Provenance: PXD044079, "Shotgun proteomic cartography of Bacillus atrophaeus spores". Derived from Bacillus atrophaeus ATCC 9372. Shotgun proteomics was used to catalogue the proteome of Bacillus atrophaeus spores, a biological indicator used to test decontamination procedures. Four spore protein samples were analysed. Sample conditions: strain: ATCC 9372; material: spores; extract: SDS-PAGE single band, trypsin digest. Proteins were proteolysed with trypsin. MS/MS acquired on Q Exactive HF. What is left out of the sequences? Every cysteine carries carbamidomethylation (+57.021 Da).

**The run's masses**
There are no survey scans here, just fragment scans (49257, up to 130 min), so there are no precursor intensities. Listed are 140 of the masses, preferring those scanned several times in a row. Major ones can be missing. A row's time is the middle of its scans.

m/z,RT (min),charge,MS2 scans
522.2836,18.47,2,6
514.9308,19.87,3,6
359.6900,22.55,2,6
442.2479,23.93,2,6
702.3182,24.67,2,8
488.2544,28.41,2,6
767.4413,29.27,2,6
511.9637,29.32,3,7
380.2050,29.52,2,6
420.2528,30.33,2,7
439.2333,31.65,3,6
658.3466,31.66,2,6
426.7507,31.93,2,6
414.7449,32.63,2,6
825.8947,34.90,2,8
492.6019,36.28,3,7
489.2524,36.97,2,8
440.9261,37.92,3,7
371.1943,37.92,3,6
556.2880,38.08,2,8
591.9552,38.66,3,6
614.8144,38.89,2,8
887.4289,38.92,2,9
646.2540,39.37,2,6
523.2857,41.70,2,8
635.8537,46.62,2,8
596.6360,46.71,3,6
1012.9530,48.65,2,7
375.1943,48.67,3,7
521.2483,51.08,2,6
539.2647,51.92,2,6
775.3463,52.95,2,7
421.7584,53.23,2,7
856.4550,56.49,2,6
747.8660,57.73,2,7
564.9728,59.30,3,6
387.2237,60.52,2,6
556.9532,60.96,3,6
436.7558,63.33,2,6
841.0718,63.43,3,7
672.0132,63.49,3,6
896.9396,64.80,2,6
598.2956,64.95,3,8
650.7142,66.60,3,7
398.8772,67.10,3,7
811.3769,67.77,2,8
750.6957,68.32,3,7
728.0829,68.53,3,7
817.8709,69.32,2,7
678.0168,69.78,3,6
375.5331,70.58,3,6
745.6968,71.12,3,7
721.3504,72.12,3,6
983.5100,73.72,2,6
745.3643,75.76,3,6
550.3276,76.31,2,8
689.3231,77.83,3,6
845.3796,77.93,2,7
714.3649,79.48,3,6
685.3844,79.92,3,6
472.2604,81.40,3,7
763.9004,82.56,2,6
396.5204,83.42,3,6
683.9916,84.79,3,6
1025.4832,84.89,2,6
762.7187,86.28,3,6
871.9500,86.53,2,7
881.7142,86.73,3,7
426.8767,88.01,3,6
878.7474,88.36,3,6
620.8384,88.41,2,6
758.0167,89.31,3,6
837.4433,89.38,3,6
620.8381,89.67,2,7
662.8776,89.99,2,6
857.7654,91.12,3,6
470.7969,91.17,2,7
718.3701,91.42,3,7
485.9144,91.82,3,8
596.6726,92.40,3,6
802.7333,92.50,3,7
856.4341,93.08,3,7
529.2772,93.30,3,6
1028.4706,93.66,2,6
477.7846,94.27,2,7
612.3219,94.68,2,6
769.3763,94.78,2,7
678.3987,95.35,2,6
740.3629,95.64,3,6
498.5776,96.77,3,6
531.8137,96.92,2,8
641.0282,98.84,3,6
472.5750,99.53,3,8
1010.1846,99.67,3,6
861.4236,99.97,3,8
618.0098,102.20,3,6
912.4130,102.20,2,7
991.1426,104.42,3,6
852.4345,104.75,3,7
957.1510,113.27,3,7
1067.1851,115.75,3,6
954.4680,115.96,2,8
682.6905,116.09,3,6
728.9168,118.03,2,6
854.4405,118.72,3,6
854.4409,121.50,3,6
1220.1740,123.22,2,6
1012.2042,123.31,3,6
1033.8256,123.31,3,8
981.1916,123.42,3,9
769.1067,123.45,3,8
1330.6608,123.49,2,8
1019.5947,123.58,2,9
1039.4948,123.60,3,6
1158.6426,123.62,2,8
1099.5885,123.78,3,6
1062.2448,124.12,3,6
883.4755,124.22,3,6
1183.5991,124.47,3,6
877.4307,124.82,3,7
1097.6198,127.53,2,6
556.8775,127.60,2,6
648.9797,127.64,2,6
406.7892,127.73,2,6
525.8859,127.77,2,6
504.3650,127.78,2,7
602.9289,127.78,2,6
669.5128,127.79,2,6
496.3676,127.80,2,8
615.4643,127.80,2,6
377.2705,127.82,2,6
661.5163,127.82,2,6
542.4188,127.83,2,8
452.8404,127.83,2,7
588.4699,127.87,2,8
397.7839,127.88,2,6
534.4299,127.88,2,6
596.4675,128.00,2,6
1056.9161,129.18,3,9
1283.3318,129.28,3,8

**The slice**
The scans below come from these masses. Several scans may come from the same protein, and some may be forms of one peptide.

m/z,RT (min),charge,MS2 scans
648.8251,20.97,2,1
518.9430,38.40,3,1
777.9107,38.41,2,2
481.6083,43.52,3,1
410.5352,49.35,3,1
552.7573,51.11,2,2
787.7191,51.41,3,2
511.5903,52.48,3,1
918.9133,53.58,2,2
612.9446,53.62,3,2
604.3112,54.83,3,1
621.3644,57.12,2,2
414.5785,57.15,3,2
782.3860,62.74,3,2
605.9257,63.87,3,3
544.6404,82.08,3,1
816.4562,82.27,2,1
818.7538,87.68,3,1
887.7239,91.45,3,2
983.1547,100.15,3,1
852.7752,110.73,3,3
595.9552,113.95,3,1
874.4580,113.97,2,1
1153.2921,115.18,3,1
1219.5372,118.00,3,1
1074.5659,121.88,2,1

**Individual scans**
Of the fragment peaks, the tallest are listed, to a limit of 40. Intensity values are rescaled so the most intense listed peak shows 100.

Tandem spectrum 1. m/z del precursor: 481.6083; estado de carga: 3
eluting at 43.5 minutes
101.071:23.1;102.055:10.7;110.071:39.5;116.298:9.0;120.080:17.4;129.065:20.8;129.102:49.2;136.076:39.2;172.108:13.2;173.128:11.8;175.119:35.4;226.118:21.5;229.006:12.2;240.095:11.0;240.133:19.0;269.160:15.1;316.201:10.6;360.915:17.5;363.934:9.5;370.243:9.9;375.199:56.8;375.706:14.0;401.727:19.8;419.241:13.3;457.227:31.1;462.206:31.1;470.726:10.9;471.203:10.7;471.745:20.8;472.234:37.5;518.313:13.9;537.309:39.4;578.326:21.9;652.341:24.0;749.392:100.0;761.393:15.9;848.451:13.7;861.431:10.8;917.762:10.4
Marked peaks:
- 175.119: y1+
- 537.309: y4+
- 269.160: y4++
- 652.341: y5+
- 749.392: y6+
- 375.199: y6++
- 848.451: y7+
- 370.243: b3+
- 240.133: b2-NH3+
- 120.080: b2-H2O++
- 578.326: b5-NH3+
- 101.071: a1+
- 226.118: int PQ
- 136.076: Imm-Y
Shortlist:
  QKLPQVPDAYKR (99%)

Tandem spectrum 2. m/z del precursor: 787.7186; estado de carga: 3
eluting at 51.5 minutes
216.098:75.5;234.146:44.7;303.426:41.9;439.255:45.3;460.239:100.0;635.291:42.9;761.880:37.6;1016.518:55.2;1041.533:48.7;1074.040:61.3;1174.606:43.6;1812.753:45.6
Marked peaks:
- 234.146: y2+
- 460.239: y4+
- 216.098: b2+
Shortlist:
  SQDAFLQM(+15.99)KEDKVDIHPESK (60%)

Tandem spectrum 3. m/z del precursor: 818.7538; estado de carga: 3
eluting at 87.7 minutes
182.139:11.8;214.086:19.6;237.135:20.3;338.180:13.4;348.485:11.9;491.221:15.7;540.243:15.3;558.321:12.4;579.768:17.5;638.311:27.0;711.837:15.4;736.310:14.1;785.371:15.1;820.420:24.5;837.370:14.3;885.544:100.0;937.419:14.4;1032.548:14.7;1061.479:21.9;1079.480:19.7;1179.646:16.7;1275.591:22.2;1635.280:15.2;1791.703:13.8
Marked peaks:
- 885.544: y9+
- 1179.646: y11+
- 237.135: b2+
- 338.180: b3+
- 1079.480: b10+
- 540.243: b10++
- 1275.591: b12+
- 638.311: b12++
- 711.837: b13++
- 785.371: b14++
- 1061.479: b10-H2O+
- 579.768: b11-H2O++
Shortlist:
  VHTPHGSFDTPVFM(+15.99)PVGTLATVK (90%)

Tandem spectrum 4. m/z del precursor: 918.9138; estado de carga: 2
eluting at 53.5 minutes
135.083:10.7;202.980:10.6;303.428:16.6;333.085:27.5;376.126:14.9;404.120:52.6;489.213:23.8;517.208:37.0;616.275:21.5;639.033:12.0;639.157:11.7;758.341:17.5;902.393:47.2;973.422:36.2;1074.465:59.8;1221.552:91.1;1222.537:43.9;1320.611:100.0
Marked peaks:
- 758.341: y8+
- 902.393: y10+
- 973.422: y11+
- 1074.465: y12+
- 1221.552: y13+
- 1320.611: y14+
- 333.085: b3+
- 404.120: b4+
- 517.208: b5+
- 616.275: b6+
- 376.126: a4+
- 489.213: a5+
Shortlist:
  GCDAIVFTAGSGGSTGHDK (90%)

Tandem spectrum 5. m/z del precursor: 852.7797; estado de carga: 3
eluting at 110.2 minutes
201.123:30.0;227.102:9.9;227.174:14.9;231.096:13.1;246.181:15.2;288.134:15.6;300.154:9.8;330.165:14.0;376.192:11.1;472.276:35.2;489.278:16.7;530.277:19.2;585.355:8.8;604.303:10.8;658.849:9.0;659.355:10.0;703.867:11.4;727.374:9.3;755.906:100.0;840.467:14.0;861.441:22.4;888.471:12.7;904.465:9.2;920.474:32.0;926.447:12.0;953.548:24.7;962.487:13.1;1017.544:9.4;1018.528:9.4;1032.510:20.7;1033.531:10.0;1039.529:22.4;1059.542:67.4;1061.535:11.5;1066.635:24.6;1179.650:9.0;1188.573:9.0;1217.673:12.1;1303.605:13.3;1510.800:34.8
Marked peaks:
- 246.181: y2+
- 472.276: y4+
- 585.355: y5+
- 1179.650: y10+
- 658.849: y11++
- 1510.800: y13+
- 755.906: y13++
- 201.123: b2+
- 330.165: b3+
- 659.355: y11++ isotope
Shortlist:
  SLEWATSSAIPPHYNFAVLPEVK (90%)

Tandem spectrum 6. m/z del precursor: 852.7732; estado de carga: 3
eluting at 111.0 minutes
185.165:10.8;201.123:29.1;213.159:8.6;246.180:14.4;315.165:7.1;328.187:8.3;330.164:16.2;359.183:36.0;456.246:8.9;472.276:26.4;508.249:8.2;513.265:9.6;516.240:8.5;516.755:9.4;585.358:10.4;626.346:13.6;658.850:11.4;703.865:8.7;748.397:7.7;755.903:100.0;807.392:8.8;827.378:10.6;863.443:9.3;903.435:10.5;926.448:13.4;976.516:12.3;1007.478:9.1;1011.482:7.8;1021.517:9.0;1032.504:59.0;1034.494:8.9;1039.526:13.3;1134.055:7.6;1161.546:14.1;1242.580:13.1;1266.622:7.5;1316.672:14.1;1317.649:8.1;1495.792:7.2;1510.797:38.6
The same precursor as scan 5. Recurring here: scan 5's b2+, b3+, y2+, y4+, y5+, y11++, y13+ and y13++.
Marked peaks:
- 246.180: y2+
- 472.276: y4+
- 585.358: y5+
- 658.850: y11++
- 1510.797: y13+
- 755.903: y13++
- 201.123: b2+
- 330.164: b3+
- 516.240: b4+
- 976.516: y18-H2O++
- 185.165: int VL-CO
- 213.159: int VL
Shortlist:
  SLEWATSSAIPPHYNFAVLPEVK (90%)

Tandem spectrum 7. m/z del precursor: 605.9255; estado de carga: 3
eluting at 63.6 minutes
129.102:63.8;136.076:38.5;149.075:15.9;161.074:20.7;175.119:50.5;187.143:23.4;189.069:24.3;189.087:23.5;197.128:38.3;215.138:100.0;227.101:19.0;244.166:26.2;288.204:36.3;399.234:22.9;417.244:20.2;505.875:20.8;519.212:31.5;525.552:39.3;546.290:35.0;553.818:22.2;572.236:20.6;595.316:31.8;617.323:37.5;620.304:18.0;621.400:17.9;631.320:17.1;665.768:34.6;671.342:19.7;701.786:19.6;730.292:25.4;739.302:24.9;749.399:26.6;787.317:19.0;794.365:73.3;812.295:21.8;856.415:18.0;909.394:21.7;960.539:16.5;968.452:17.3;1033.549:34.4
Marked peaks: none
Shortlist: unknown

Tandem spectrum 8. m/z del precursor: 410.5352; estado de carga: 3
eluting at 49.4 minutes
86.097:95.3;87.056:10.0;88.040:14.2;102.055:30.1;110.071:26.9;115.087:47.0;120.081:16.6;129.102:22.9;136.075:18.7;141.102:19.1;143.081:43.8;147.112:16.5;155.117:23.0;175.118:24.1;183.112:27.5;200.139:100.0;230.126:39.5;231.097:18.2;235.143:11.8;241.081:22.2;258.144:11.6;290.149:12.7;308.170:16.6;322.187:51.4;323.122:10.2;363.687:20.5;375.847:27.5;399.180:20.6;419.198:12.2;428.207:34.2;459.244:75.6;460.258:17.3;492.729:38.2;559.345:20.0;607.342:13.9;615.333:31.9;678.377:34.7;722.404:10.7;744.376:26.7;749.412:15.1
Marked peaks:
- 175.118: y1+
- 322.187: y2+
- 459.244: y3+
- 230.126: y3++
- 615.333: y5+
- 308.170: y5++
- 744.376: y6+
- 363.687: y6-H2O++
- 428.207: y7-H2O++
- 492.729: y8-H2O++
- 87.056: a1+
- 200.139: a2+
- 86.097: Imm-L/I
- 102.055: Imm-E
- 110.071: Imm-H
- 120.081: Imm-F
Shortlist:
  NIEEEGVHFR (99%)

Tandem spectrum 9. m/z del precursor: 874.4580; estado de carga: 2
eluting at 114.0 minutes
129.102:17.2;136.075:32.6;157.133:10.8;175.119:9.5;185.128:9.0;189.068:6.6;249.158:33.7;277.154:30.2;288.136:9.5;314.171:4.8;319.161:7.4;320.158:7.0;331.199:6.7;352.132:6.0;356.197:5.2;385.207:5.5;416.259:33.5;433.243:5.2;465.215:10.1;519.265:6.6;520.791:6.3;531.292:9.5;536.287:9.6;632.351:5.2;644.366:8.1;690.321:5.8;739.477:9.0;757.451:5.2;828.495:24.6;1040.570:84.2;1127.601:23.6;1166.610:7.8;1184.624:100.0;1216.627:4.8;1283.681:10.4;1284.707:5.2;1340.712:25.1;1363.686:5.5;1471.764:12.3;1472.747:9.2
Marked peaks:
- 175.119: y1+
- 416.259: y4+
- 531.292: y5+
- 644.366: y6+
- 757.451: y7+
- 828.495: y8+
- 1040.570: y10+
- 520.791: y10++
- 1127.601: y11+
- 1184.624: y12+
- 1283.681: y13+
- 1340.712: y14+
- 1471.764: y15+
- 277.154: b2+
- 465.215: b4+
- 1166.610: y12-H2O+
- 690.321: b7-H2O+
- 249.158: a2+
- 157.133: int AL-CO
- 185.128: int AL
- 189.068: int MG
- 288.136: int MGV
- 136.075: Imm-Y
Shortlist:
  YLMGVGSPDALIDGALR (99%)

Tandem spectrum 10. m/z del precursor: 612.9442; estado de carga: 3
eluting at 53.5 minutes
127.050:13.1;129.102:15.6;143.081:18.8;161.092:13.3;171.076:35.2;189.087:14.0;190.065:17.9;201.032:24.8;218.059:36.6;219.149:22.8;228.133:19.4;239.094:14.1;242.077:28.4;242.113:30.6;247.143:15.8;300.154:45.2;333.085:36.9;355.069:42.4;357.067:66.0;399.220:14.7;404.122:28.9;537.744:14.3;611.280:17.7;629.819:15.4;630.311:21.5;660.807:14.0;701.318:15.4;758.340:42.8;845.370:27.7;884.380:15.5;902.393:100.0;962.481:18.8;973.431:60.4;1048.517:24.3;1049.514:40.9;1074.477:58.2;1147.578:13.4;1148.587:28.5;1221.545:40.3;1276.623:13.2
The same neutral mass as scan 4, in a different charge state and at about the same time. The peaks in common include that scan's b3+, b4+, y8+, y10+, y11+, y12+ and y13+.
Marked peaks:
- 701.318: y7+
- 758.340: y8+
- 845.370: y9+
- 902.393: y10+
- 973.431: y11+
- 1074.477: y12+
- 537.744: y12++
- 1221.545: y13+
- 611.280: y13++
- 660.807: y14++
- 218.059: b2+
- 333.085: b3+
- 404.122: b4+
- 129.102: y1-H2O+
- 884.380: y10-H2O+
- 190.065: a2+
- 161.092: int ST-CO
- 171.076: int ST-H2O
- 189.087: int ST
- 219.149: int VF-CO
- 247.143: int VF
- 300.154: int DAI
- 399.220: int DAIV
Shortlist:
  GCDAIVFTAGSGGSTGHDK (99%)

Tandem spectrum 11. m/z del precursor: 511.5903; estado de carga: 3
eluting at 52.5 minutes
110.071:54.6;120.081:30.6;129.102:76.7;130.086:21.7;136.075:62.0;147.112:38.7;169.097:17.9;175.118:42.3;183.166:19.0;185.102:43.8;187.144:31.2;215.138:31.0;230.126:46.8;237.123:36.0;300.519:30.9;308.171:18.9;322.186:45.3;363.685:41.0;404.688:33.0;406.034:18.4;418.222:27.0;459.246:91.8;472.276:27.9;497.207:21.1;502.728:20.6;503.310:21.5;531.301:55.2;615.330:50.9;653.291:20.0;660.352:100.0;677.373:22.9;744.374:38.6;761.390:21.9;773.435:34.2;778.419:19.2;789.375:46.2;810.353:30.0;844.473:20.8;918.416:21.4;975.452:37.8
Relative to scan 8, this peptide measures about 303.17 Da heavier. Shared peaks include that scan's y1+, y2+, y3+, y3++, y5+, y5++ and y6+.
Marked peaks:
- 175.118: y1+
- 322.186: y2+
- 459.246: y3+
- 230.126: y3++
- 615.330: y5+
- 308.171: y5++
- 744.374: y6+
- 418.222: b3+
- 531.301: b4+
- 660.352: b5+
- 789.375: b6+
- 918.416: b7+
- 975.452: b8+
- 363.685: y6-H2O++
- 503.310: a4+
- 761.390: a6+
- 110.071: Imm-H
- 120.081: Imm-F
Shortlist:
  FRNIEEEGVHFR (99%)

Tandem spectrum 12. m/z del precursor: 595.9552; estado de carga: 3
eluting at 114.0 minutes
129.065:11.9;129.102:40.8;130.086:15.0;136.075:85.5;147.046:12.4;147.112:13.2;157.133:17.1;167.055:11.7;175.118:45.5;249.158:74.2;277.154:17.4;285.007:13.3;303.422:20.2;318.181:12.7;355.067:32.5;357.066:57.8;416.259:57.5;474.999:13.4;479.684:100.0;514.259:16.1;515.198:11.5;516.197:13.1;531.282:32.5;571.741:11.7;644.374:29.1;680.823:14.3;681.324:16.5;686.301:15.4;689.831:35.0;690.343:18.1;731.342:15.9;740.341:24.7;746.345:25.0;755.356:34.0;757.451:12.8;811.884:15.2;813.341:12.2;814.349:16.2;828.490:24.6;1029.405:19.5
Against scan 9, this peptide measures about 37.94 Da heavier. The peaks in common include scan 9's b2+, y1+, y4+, y5+, y6+, y7+ and y8+.
Marked peaks:
- 175.118: y1+
- 416.259: y4+
- 531.282: y5+
- 644.374: y6+
- 757.451: y7+
- 828.490: y8+
- 689.831: y14++
- 755.356: y15++
- 811.884: y16++
- 277.154: b2+
- 1029.405: b10+
- 514.259: y5-NH3+
- 680.823: y14-H2O++
- 681.324: y14-NH3++
- 746.345: y15-H2O++
- 249.158: a2+
- 129.065: int GA
- 136.075: Imm-Y
Shortlist:
  YLMGVGSPDALIDGALR, carrying a calcium ion in place of two protons (+37.947 Da) at an undetermined site (90%)

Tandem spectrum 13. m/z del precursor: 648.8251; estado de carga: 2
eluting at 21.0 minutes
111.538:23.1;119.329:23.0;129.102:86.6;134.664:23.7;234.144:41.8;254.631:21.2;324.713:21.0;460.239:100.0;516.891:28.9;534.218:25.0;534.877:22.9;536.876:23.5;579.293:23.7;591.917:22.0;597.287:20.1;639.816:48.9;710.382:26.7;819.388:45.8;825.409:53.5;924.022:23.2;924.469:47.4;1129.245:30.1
Marked peaks:
- 234.144: y2+
- 460.239: y4+
- 710.382: y6+
- 825.409: y7+
- 924.469: y8+
- 129.102: y1-H2O+
- 579.293: y5-H2O+
- 639.816: precursor-H2O++
Shortlist:
  EDKVDIHPESK (99%)

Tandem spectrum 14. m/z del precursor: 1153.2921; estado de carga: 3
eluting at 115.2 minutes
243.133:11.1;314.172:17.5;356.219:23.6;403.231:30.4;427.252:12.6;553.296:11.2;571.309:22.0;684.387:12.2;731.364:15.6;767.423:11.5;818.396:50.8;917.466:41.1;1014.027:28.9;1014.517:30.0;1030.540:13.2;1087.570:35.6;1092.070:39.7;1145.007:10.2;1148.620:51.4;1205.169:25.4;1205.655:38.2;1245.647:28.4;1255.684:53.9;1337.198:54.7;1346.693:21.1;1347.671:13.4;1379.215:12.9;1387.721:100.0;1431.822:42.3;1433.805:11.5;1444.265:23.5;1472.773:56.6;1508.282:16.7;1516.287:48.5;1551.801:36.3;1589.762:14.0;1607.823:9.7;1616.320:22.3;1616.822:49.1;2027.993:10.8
Marked peaks:
- 403.231: y3+
- 731.364: y7+
- 818.396: y8+
- 917.466: y9+
- 1030.540: y10+
- 1087.570: y11+
- 1245.647: y13+
- 1346.693: y14+
- 1589.762: y16+
- 1014.027: y21++
- 1092.070: y22++
- 1148.620: y23++
- 1205.169: y24++
- 1255.684: y25++
- 1337.198: y26++
- 1387.721: y27++
- 1444.265: y28++
- 1472.773: y29++
- 1516.287: y30++
- 1551.801: y31++
- 1616.320: y32++
- 356.219: b3+
- 427.252: b4+
- 571.309: b6+
- 684.387: b7+
- 1431.822: b13+
- 1379.215: y27-NH3++
- 1607.823: y32-NH3++
- 553.296: b6-H2O+
- 767.423: b8-H2O+
- 1205.655: b24-H2O++
- 243.133: int LE
- 314.172: int LEA
- 1616.822: y32++ isotope
Shortlist:
  ILEASGLTYTIIRPGGLLNETGTGLVSAAADVER (99%)

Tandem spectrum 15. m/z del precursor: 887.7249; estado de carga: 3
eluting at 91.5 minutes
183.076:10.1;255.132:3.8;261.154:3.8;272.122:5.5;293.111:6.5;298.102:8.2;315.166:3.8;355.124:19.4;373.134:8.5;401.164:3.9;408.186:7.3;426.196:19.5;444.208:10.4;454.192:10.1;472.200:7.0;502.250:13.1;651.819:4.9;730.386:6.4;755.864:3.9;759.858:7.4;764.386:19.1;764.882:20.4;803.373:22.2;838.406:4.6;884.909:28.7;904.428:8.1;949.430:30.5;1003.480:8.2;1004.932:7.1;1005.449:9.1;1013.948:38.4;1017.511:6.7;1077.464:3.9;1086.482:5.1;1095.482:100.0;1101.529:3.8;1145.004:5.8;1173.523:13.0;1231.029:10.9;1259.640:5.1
Marked peaks:
- 730.386: y6+
- 1003.480: y9+
- 502.250: y9++
- 651.819: y12++
- 759.858: y14++
- 803.373: y15++
- 884.909: y16++
- 949.430: y17++
- 1013.948: y18++
- 1095.482: y19++
- 1145.004: y20++
- 1173.523: y21++
- 1231.029: y22++
- 373.134: b4+
- 472.200: b5+
- 1004.932: y18-H2O++
- 1005.449: y18-NH3++
- 1086.482: y19-H2O++
- 183.076: b2-H2O+
- 298.102: b3-H2O+
- 355.124: b4-H2O+
- 454.192: b5-H2O+
- 444.208: a5+
- 272.122: int DGV
- 293.111: int YE
Shortlist:
  EADGVYEEYSSELADSADREAQAR (99%)

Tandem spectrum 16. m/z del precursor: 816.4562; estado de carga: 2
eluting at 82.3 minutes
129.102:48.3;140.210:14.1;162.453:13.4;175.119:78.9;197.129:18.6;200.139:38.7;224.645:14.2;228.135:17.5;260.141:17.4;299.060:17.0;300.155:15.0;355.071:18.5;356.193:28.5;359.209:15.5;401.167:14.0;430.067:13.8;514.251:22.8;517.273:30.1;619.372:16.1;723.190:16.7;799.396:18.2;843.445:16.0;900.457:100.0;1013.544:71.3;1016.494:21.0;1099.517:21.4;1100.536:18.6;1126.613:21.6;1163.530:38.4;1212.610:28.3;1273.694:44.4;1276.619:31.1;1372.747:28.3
Marked peaks:
- 175.119: y1+
- 843.445: y8+
- 900.457: y9+
- 1013.544: y10+
- 1126.613: y11+
- 1273.694: y12+
- 1372.747: y13+
- 260.141: b2+
- 359.209: b3+
- 619.372: b5+
- 356.193: int IGAN
Shortlist:
  MKVFLIGANGQIGQR (99%)

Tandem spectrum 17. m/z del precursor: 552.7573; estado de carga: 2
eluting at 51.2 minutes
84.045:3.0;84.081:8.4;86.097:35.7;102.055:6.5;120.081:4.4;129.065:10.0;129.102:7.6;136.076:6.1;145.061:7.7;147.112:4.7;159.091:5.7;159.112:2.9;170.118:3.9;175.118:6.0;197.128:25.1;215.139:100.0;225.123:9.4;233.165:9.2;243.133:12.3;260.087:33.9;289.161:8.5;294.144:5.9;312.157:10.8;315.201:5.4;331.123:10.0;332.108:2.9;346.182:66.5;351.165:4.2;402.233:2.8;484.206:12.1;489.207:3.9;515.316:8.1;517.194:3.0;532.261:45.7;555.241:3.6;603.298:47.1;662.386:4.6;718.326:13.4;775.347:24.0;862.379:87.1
Marked peaks:
- 175.118: y1+
- 289.161: y3+
- 346.182: y4+
- 532.261: y5+
- 603.298: y6+
- 718.326: y7+
- 775.347: y8+
- 862.379: y9+
- 243.133: b2+
- 225.123: b2-H2O+
- 312.157: b3-H2O+
- 484.206: b5-H2O+
- 555.241: b6-H2O+
- 102.055: a1+
- 215.139: a2+
- 145.061: int SG
- 260.087: int SGD
- 331.123: int SGDA
- 84.045: Imm-E-H2O
- 86.097: Imm-L/I
- 159.091: Imm-W
Shortlist:
  EISGDAWGGGR (99%)

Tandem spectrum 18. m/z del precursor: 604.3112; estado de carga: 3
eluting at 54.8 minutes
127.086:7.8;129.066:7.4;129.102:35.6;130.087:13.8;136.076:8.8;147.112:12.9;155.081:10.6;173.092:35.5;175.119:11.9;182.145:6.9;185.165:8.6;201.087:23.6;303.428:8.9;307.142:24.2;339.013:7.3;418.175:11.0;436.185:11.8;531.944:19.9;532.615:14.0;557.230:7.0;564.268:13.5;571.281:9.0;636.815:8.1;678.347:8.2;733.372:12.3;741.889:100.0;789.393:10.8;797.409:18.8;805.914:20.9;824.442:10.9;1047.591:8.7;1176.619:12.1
Marked peaks:
- 147.112: y1+
- 307.142: y2+
- 436.185: y3+
- 824.442: y6+
- 636.815: y9++
- 741.889: y11++
- 805.914: y12++
- 201.087: b2+
- 129.102: y1-H2O+
- 130.087: y1-NH3+
- 418.175: y3-H2O+
- 733.372: y11-NH3++
- 797.409: y12-NH3++
- 678.347: b6-NH3+
- 173.092: a2+
- 136.076: Imm-Y
Shortlist:
  AEQPIRYEFIKECK (99%)

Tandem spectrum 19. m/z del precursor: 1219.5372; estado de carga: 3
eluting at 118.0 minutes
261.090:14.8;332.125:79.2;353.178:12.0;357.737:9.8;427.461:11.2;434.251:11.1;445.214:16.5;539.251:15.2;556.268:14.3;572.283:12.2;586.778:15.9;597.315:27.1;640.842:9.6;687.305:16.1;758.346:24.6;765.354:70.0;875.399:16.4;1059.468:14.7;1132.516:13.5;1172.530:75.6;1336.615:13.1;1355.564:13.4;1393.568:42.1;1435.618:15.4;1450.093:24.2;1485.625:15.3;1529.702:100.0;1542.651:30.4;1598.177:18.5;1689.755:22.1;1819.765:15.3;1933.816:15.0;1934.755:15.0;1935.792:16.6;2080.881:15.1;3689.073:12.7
Marked peaks:
- 434.251: y3+
- 597.315: y4+
- 875.399: y6+
- 1172.530: y9+
- 586.778: y9++
- 1529.702: y12+
- 765.354: y12++
- 1689.755: y13+
- 1933.816: y15+
- 2080.881: y16+
- 1393.568: y23++
- 1450.093: y24++
- 1485.625: y25++
- 1542.651: y26++
- 332.125: b3+
- 445.214: b4+
- 687.305: b6+
- 758.346: b7+
- 1598.177: y27-NH3++
- 261.090: int ME
Shortlist:
  AMEIQNALGSDIMMAFDECPPYPAEYDYMKR (90%)

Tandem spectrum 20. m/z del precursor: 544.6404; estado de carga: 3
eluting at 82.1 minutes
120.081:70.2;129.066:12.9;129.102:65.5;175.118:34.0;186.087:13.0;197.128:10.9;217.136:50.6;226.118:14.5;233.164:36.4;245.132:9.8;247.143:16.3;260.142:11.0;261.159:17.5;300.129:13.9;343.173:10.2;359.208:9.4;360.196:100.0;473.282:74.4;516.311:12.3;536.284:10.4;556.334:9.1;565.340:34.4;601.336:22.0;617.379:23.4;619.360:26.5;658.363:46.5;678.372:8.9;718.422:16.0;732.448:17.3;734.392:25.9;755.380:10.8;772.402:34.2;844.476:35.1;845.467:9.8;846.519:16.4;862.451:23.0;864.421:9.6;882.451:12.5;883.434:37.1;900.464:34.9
Same neutral mass as scan 16, in a different charge state and at about the same time. The peaks in common include scan 16's b2+, b3+, b5+, y1+ and y9+.
Marked peaks:
- 175.118: y1+
- 360.196: y3+
- 473.282: y4+
- 601.336: y5+
- 658.363: y6+
- 772.402: y7+
- 900.464: y9+
- 260.142: b2+
- 359.208: b3+
- 619.360: b5+
- 732.448: b6+
- 343.173: y3-NH3+
- 755.380: y7-NH3+
- 883.434: y9-NH3+
- 678.372: y13-NH3++
- 245.132: b4-NH3++
- 129.066: int GA
- 186.087: int AN
- 233.164: int FL-CO
- 247.143: int VF
- 261.159: int FL
- 300.129: int NGQ
- 120.081: Imm-F
Shortlist:
  MKVFLIGANGQIGQR (99%)

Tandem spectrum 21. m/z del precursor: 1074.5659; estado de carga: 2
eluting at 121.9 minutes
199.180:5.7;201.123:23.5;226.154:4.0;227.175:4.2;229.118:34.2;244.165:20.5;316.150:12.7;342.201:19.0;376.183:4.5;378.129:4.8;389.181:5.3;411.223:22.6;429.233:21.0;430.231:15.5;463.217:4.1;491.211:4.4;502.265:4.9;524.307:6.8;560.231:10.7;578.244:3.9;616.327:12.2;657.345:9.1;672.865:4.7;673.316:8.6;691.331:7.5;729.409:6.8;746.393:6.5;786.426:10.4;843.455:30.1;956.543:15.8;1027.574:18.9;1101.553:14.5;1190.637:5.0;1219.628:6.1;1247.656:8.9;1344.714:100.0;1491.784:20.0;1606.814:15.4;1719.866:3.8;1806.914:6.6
Marked peaks:
- 244.165: y2+
- 430.231: y4+
- 616.327: y6+
- 729.409: y7+
- 786.426: y8+
- 843.455: y9+
- 956.543: y10+
- 1027.574: y11+
- 1190.637: y12+
- 1247.656: y13+
- 1344.714: y14+
- 672.865: y14++
- 1491.784: y15+
- 746.393: y15++
- 1606.814: y16+
- 1806.914: y18+
- 229.118: b2+
- 342.201: b3+
- 429.233: b4+
- 657.345: b6+
- 226.154: y2-H2O+
- 411.223: b4-H2O+
- 524.307: b5-H2O+
- 201.123: a2+
- 199.180: int LI-CO
- 227.175: int LI
- 316.150: int SLD
- 376.183: int LDF
- 389.181: int PGYA
- 463.217: int SLDF
- 502.265: int PGYAI
Shortlist:
  DLISLDFPGYAIGGLSVGEPK (99%)

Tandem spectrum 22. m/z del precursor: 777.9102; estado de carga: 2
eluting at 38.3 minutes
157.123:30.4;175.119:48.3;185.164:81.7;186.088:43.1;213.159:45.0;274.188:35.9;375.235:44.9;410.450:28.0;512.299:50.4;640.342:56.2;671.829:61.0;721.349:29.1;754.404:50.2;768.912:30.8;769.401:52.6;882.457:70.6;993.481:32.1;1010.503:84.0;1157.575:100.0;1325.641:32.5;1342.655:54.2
Marked peaks:
- 175.119: y1+
- 274.188: y2+
- 375.235: y3+
- 512.299: y4+
- 640.342: y6+
- 754.404: y7+
- 882.457: y8+
- 1010.503: y9+
- 1157.575: y10+
- 1342.655: y12+
- 671.829: y12++
- 213.159: b2+
- 993.481: y9-NH3+
- 1325.641: y12-NH3+
- 185.164: a2+
- 768.912: precursor-H2O++
- 769.401: precursor-NH3++
- 186.088: int GQ
Shortlist:
  LVGQFQQNGAHTVR (99%)

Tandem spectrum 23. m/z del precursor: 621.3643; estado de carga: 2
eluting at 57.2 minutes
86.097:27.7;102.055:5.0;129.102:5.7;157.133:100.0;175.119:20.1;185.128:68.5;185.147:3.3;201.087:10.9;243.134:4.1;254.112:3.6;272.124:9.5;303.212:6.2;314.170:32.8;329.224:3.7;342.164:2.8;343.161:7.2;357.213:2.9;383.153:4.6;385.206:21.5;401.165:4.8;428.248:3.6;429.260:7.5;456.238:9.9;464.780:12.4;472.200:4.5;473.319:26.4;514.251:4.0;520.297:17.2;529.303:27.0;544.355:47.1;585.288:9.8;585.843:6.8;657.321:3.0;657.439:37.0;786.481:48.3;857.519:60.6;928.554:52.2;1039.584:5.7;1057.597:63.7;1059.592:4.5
Marked peaks:
- 175.119: y1+
- 303.212: y2+
- 473.319: y4+
- 544.355: y5+
- 657.439: y6+
- 329.224: y6++
- 786.481: y7+
- 857.519: y8+
- 429.260: y8++
- 928.554: y9+
- 464.780: y9++
- 1057.597: y10+
- 529.303: y10++
- 585.843: y11++
- 185.128: b2+
- 314.170: b3+
- 385.206: b4+
- 585.288: b6+
- 1039.584: y10-H2O+
- 520.297: y10-H2O++
- 157.133: a2+
- 357.213: a4+
- 201.087: int EA
- 243.134: int IE
- 254.112: int EAA-H2O
- 272.124: int EAA
- 401.165: int EAAE
- 86.097: Imm-L/I
- 102.055: Imm-E
Shortlist:
  AIEAAEIAGIKR (99%)

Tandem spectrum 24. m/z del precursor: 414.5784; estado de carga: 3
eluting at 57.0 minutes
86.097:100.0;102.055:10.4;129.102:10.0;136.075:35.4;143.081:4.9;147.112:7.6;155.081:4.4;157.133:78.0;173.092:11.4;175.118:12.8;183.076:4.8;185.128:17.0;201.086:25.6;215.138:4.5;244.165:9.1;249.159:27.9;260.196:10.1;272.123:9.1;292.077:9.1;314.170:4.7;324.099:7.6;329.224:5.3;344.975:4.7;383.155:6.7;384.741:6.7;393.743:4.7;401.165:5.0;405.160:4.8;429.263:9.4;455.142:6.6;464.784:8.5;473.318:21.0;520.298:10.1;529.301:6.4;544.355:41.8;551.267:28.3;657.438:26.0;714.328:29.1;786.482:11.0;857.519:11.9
Same neutral mass as scan 23, in a different charge state and at about the same time. Recurring here: that scan's y5+, y6+, y6++, y7+, y8+, y8++, y9++ and y10++.
Marked peaks:
- 175.118: y1+
- 473.318: y4+
- 544.355: y5+
- 657.438: y6+
- 329.224: y6++
- 786.482: y7+
- 393.743: y7++
- 857.519: y8+
- 429.263: y8++
- 464.784: y9++
- 529.301: y10++
- 185.128: b2+
- 314.170: b3+
- 384.741: y7-H2O++
- 520.298: y10-H2O++
- 157.133: a2+
- 143.081: int AA
- 173.092: int EA-CO
- 183.076: int EA-H2O
- 201.086: int EA
- 272.123: int EAA
- 401.165: int EAAE
- 86.097: Imm-L/I
- 102.055: Imm-E
Shortlist:
  AIEAAEIAGIKR (99%)

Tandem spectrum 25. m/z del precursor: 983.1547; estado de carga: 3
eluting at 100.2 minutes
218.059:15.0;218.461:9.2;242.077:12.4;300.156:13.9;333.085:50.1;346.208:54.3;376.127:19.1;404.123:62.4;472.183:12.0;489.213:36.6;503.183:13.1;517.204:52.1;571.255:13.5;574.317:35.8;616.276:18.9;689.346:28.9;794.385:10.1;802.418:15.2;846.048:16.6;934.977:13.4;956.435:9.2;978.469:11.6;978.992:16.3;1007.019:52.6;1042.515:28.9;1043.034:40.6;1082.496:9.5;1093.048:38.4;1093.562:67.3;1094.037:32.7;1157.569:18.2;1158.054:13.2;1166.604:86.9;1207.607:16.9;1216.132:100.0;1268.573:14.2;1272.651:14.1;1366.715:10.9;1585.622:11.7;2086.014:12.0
Against scan 4, the neutral mass is about 1110.63 Da heavier. The peaks in common include that scan's b3+, b4+, b5+ and b6+.
Marked peaks:
- 346.208: y4+
- 574.317: y6+
- 689.346: y7+
- 802.418: y8+
- 934.977: y19++
- 1007.019: y21++
- 1042.515: y22++
- 1093.048: y23++
- 1166.604: y24++
- 1216.132: y25++
- 1272.651: y26++
- 218.059: b2+
- 333.085: b3+
- 404.123: b4+
- 517.204: b5+
- 616.276: b6+
- 1157.569: y24-H2O++
- 1207.607: y25-NH3++
- 376.127: a4+
- 489.213: a5+
- 300.156: int DAI
Shortlist:
  GCDAIVFTAGSGGSTGHDKTLLIDLDGAAK (90%)

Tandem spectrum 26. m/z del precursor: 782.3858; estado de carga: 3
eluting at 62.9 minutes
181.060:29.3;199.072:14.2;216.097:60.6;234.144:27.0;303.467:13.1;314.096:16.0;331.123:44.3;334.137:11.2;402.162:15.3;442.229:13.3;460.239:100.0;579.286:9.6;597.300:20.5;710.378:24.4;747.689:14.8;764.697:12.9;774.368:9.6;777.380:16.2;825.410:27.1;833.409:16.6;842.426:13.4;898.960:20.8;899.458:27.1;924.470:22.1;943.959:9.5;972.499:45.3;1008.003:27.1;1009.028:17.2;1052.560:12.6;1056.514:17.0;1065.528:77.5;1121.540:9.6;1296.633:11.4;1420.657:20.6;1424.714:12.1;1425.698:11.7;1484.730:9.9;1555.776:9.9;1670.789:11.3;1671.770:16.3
Against scan 13, the neutral mass is about 1048.50 Da heavier. Recurring here: that scan's y2+, y4+, y6+, y7+ and y8+.
Marked peaks:
- 234.144: y2+
- 460.239: y4+
- 597.300: y5+
- 710.378: y6+
- 825.410: y7+
- 924.470: y8+
- 1052.560: y9+
- 1296.633: y11+
- 1424.714: y12+
- 1555.776: y13+
- 842.426: y14++
- 898.960: y15++
- 972.499: y16++
- 1008.003: y17++
- 1065.528: y18++
- 216.097: b2+
- 331.123: b3+
- 402.162: b4+
- 1056.514: b18++
- 442.229: y4-H2O+
- 579.286: y5-H2O+
- 833.409: y14-H2O++
- 199.072: b2-NH3+
- 314.096: b3-NH3+
- 334.137: int DAF
- 899.458: y15++ isotope
Shortlist:
  SQDAFLQMKEDKVDIHPESK (99%)

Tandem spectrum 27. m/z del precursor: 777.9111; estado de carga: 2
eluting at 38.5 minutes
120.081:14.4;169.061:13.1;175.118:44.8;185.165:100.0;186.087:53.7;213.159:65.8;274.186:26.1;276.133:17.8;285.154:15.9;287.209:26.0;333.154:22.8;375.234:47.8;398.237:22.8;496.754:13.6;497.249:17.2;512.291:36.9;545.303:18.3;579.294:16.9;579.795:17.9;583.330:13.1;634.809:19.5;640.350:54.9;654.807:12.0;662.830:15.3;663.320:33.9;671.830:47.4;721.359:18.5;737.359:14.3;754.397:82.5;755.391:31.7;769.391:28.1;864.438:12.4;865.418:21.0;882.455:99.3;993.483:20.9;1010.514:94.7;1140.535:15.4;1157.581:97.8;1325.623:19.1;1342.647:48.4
The same precursor as scan 22 and at about the same time. The peaks in common include that scan's y4+, y6+, y7+, y8+, y9+, y10+, y12+ and y12++.
Marked peaks:
- 175.118: y1+
- 274.186: y2+
- 375.234: y3+
- 512.291: y4+
- 583.330: y5+
- 640.350: y6+
- 754.397: y7+
- 882.455: y8+
- 1010.514: y9+
- 1157.581: y10+
- 579.294: y10++
- 1342.647: y12+
- 671.830: y12++
- 721.359: y13++
- 213.159: b2+
- 398.237: b4+
- 545.303: b5+
- 737.359: y7-NH3+
- 864.438: y8-H2O+
- 865.418: y8-NH3+
- 993.483: y9-NH3+
- 496.754: y9-H2O++
- 497.249: y9-NH3++
- 1140.535: y10-NH3+
- 634.809: y11-NH3++
- 1325.623: y12-NH3+
- 662.830: y12-H2O++
- 663.320: y12-NH3++
- 185.165: a2+
- 769.391: precursor-NH3++
- 186.087: int GQ
- 276.133: int QF
- 285.154: int VGQ
- 333.154: int GQF
- 120.081: Imm-F
- 579.795: y10++ isotope
Shortlist:
  LVGQFQQNGAHTVR (99%)

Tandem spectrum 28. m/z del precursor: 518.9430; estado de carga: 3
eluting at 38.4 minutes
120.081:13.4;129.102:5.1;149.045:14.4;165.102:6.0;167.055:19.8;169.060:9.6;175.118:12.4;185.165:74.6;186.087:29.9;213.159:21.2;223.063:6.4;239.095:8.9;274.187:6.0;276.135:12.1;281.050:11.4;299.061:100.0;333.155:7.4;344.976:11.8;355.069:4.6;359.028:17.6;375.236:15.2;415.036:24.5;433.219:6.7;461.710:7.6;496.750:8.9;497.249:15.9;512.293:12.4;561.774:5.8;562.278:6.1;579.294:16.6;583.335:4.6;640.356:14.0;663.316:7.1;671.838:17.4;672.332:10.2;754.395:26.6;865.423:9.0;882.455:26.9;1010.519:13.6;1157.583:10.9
Same neutral mass as scan 27, in a different charge state and at about the same time. Recurring here: that scan's y5+, y6+, y7+, y8+, y9+, y10+, y10++ and y12++.
Marked peaks:
- 175.118: y1+
- 274.187: y2+
- 375.236: y3+
- 512.293: y4+
- 583.335: y5+
- 640.356: y6+
- 754.395: y7+
- 882.455: y8+
- 1010.519: y9+
- 1157.583: y10+
- 579.294: y10++
- 671.838: y12++
- 213.159: b2+
- 865.423: y8-NH3+
- 433.219: y8-NH3++
- 496.750: y9-H2O++
- 497.249: y9-NH3++
- 663.316: y12-NH3++
- 185.165: a2+
- 186.087: int GQ
- 276.135: int QF
- 333.155: int GQF
- 120.081: Imm-F
Shortlist:
  LVGQFQQNGAHTVR (99%)

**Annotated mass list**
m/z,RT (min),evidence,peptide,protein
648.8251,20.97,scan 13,EDKVDIHPESK,Quinol oxidase subunit 1 (A0ABN3ZGD9)
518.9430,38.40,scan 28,LVGQFQQNGAHTVR,Epimerase (A0ABM5LUL8)
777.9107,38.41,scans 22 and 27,LVGQFQQNGAHTVR,Epimerase (A0ABM5LUL8)
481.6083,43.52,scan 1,QKLPQVPDAYKR,YfhD (A0ABM5LTZ7)
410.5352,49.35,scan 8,NIEEEGVHFR,tgt
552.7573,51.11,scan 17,EISGDAWGGGR,Quinol oxidase subunit 1 (A0ABN3ZGD9)
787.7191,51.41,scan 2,SQDAFLQM(+15.99)KEDKVDIHPESK (uncertain),"Quinol oxidase subunit 1 (A0ABN3ZGD9), if the peptide is right"
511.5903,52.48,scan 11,FRNIEEEGVHFR,tgt
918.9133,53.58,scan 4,GCDAIVFTAGSGGSTGHDK,Epimerase (A0ABM5LUL8)
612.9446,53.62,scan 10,GCDAIVFTAGSGGSTGHDK,Epimerase (A0ABM5LUL8)
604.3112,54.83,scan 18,AEQPIRYEFIKECK,tgt
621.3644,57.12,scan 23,AIEAAEIAGIKR,Epimerase (A0ABM5LUL8)
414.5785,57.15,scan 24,AIEAAEIAGIKR,Epimerase (A0ABM5LUL8)
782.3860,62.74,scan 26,SQDAFLQMKEDKVDIHPESK,Quinol oxidase subunit 1 (A0ABN3ZGD9)
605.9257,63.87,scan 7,unassigned,-
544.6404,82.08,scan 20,MKVFLIGANGQIGQR,Epimerase (A0ABM5LUL8)
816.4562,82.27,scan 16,MKVFLIGANGQIGQR,Epimerase (A0ABM5LUL8)
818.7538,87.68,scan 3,VHTPHGSFDTPVFM(+15.99)PVGTLATVK,tgt
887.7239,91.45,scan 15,EADGVYEEYSSELADSADREAQAR,YfhD (A0ABM5LTZ7)
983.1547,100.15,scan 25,GCDAIVFTAGSGGSTGHDKTLLIDLDGAAK,Epimerase (A0ABM5LUL8)
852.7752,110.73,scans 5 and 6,SLEWATSSAIPPHYNFAVLPEVK,Quinol oxidase subunit 1 (A0ABN3ZGD9)
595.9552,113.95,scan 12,"YLMGVGSPDALIDGALR plus a calcium ion in place of two protons (+37.947 Da), site not determined",tgt
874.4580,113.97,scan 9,YLMGVGSPDALIDGALR,tgt
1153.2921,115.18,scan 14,ILEASGLTYTIIRPGGLLNETGTGLVSAAADVER,Epimerase (A0ABM5LUL8)
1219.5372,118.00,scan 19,AMEIQNALGSDIMMAFDECPPYPAEYDYMKR,tgt
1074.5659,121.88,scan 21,DLISLDFPGYAIGGLSVGEPK,tgt

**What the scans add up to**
- Scans 1 and 15: 2 peptides of YfhD (BATR1942_01810, A0ABM5LTZ7). These scans cover residues 15-50 of its 63 residues.
- Scans 3, 8, 9, 11, 12, 18, 19 and 21: 7 peptides of Queuine tRNA-ribosyltransferase (tgt, A0ABM5LZK4). These scans cover residues 2-15, 24-46, 108-119, 134-164, 207-227 and 248-264 of its 381 residues.
- Scans 4, 10, 14, 16, 20, 22, 23, 24, 25, 27 and 28: 6 peptides of Epimerase (BATR1942_02740, A0ABM5LUL8). These scans cover residues 1-29, 66-107 and 139-172 of its 214 residues.
- Scans 5, 6, 13, 17 and 26: 4 peptides of Quinol oxidase subunit 1 (BATR1942_17000, A0ABN3ZGD9). These scans cover residues 523-576 of its 649 residues. Scan 2 may belong here too.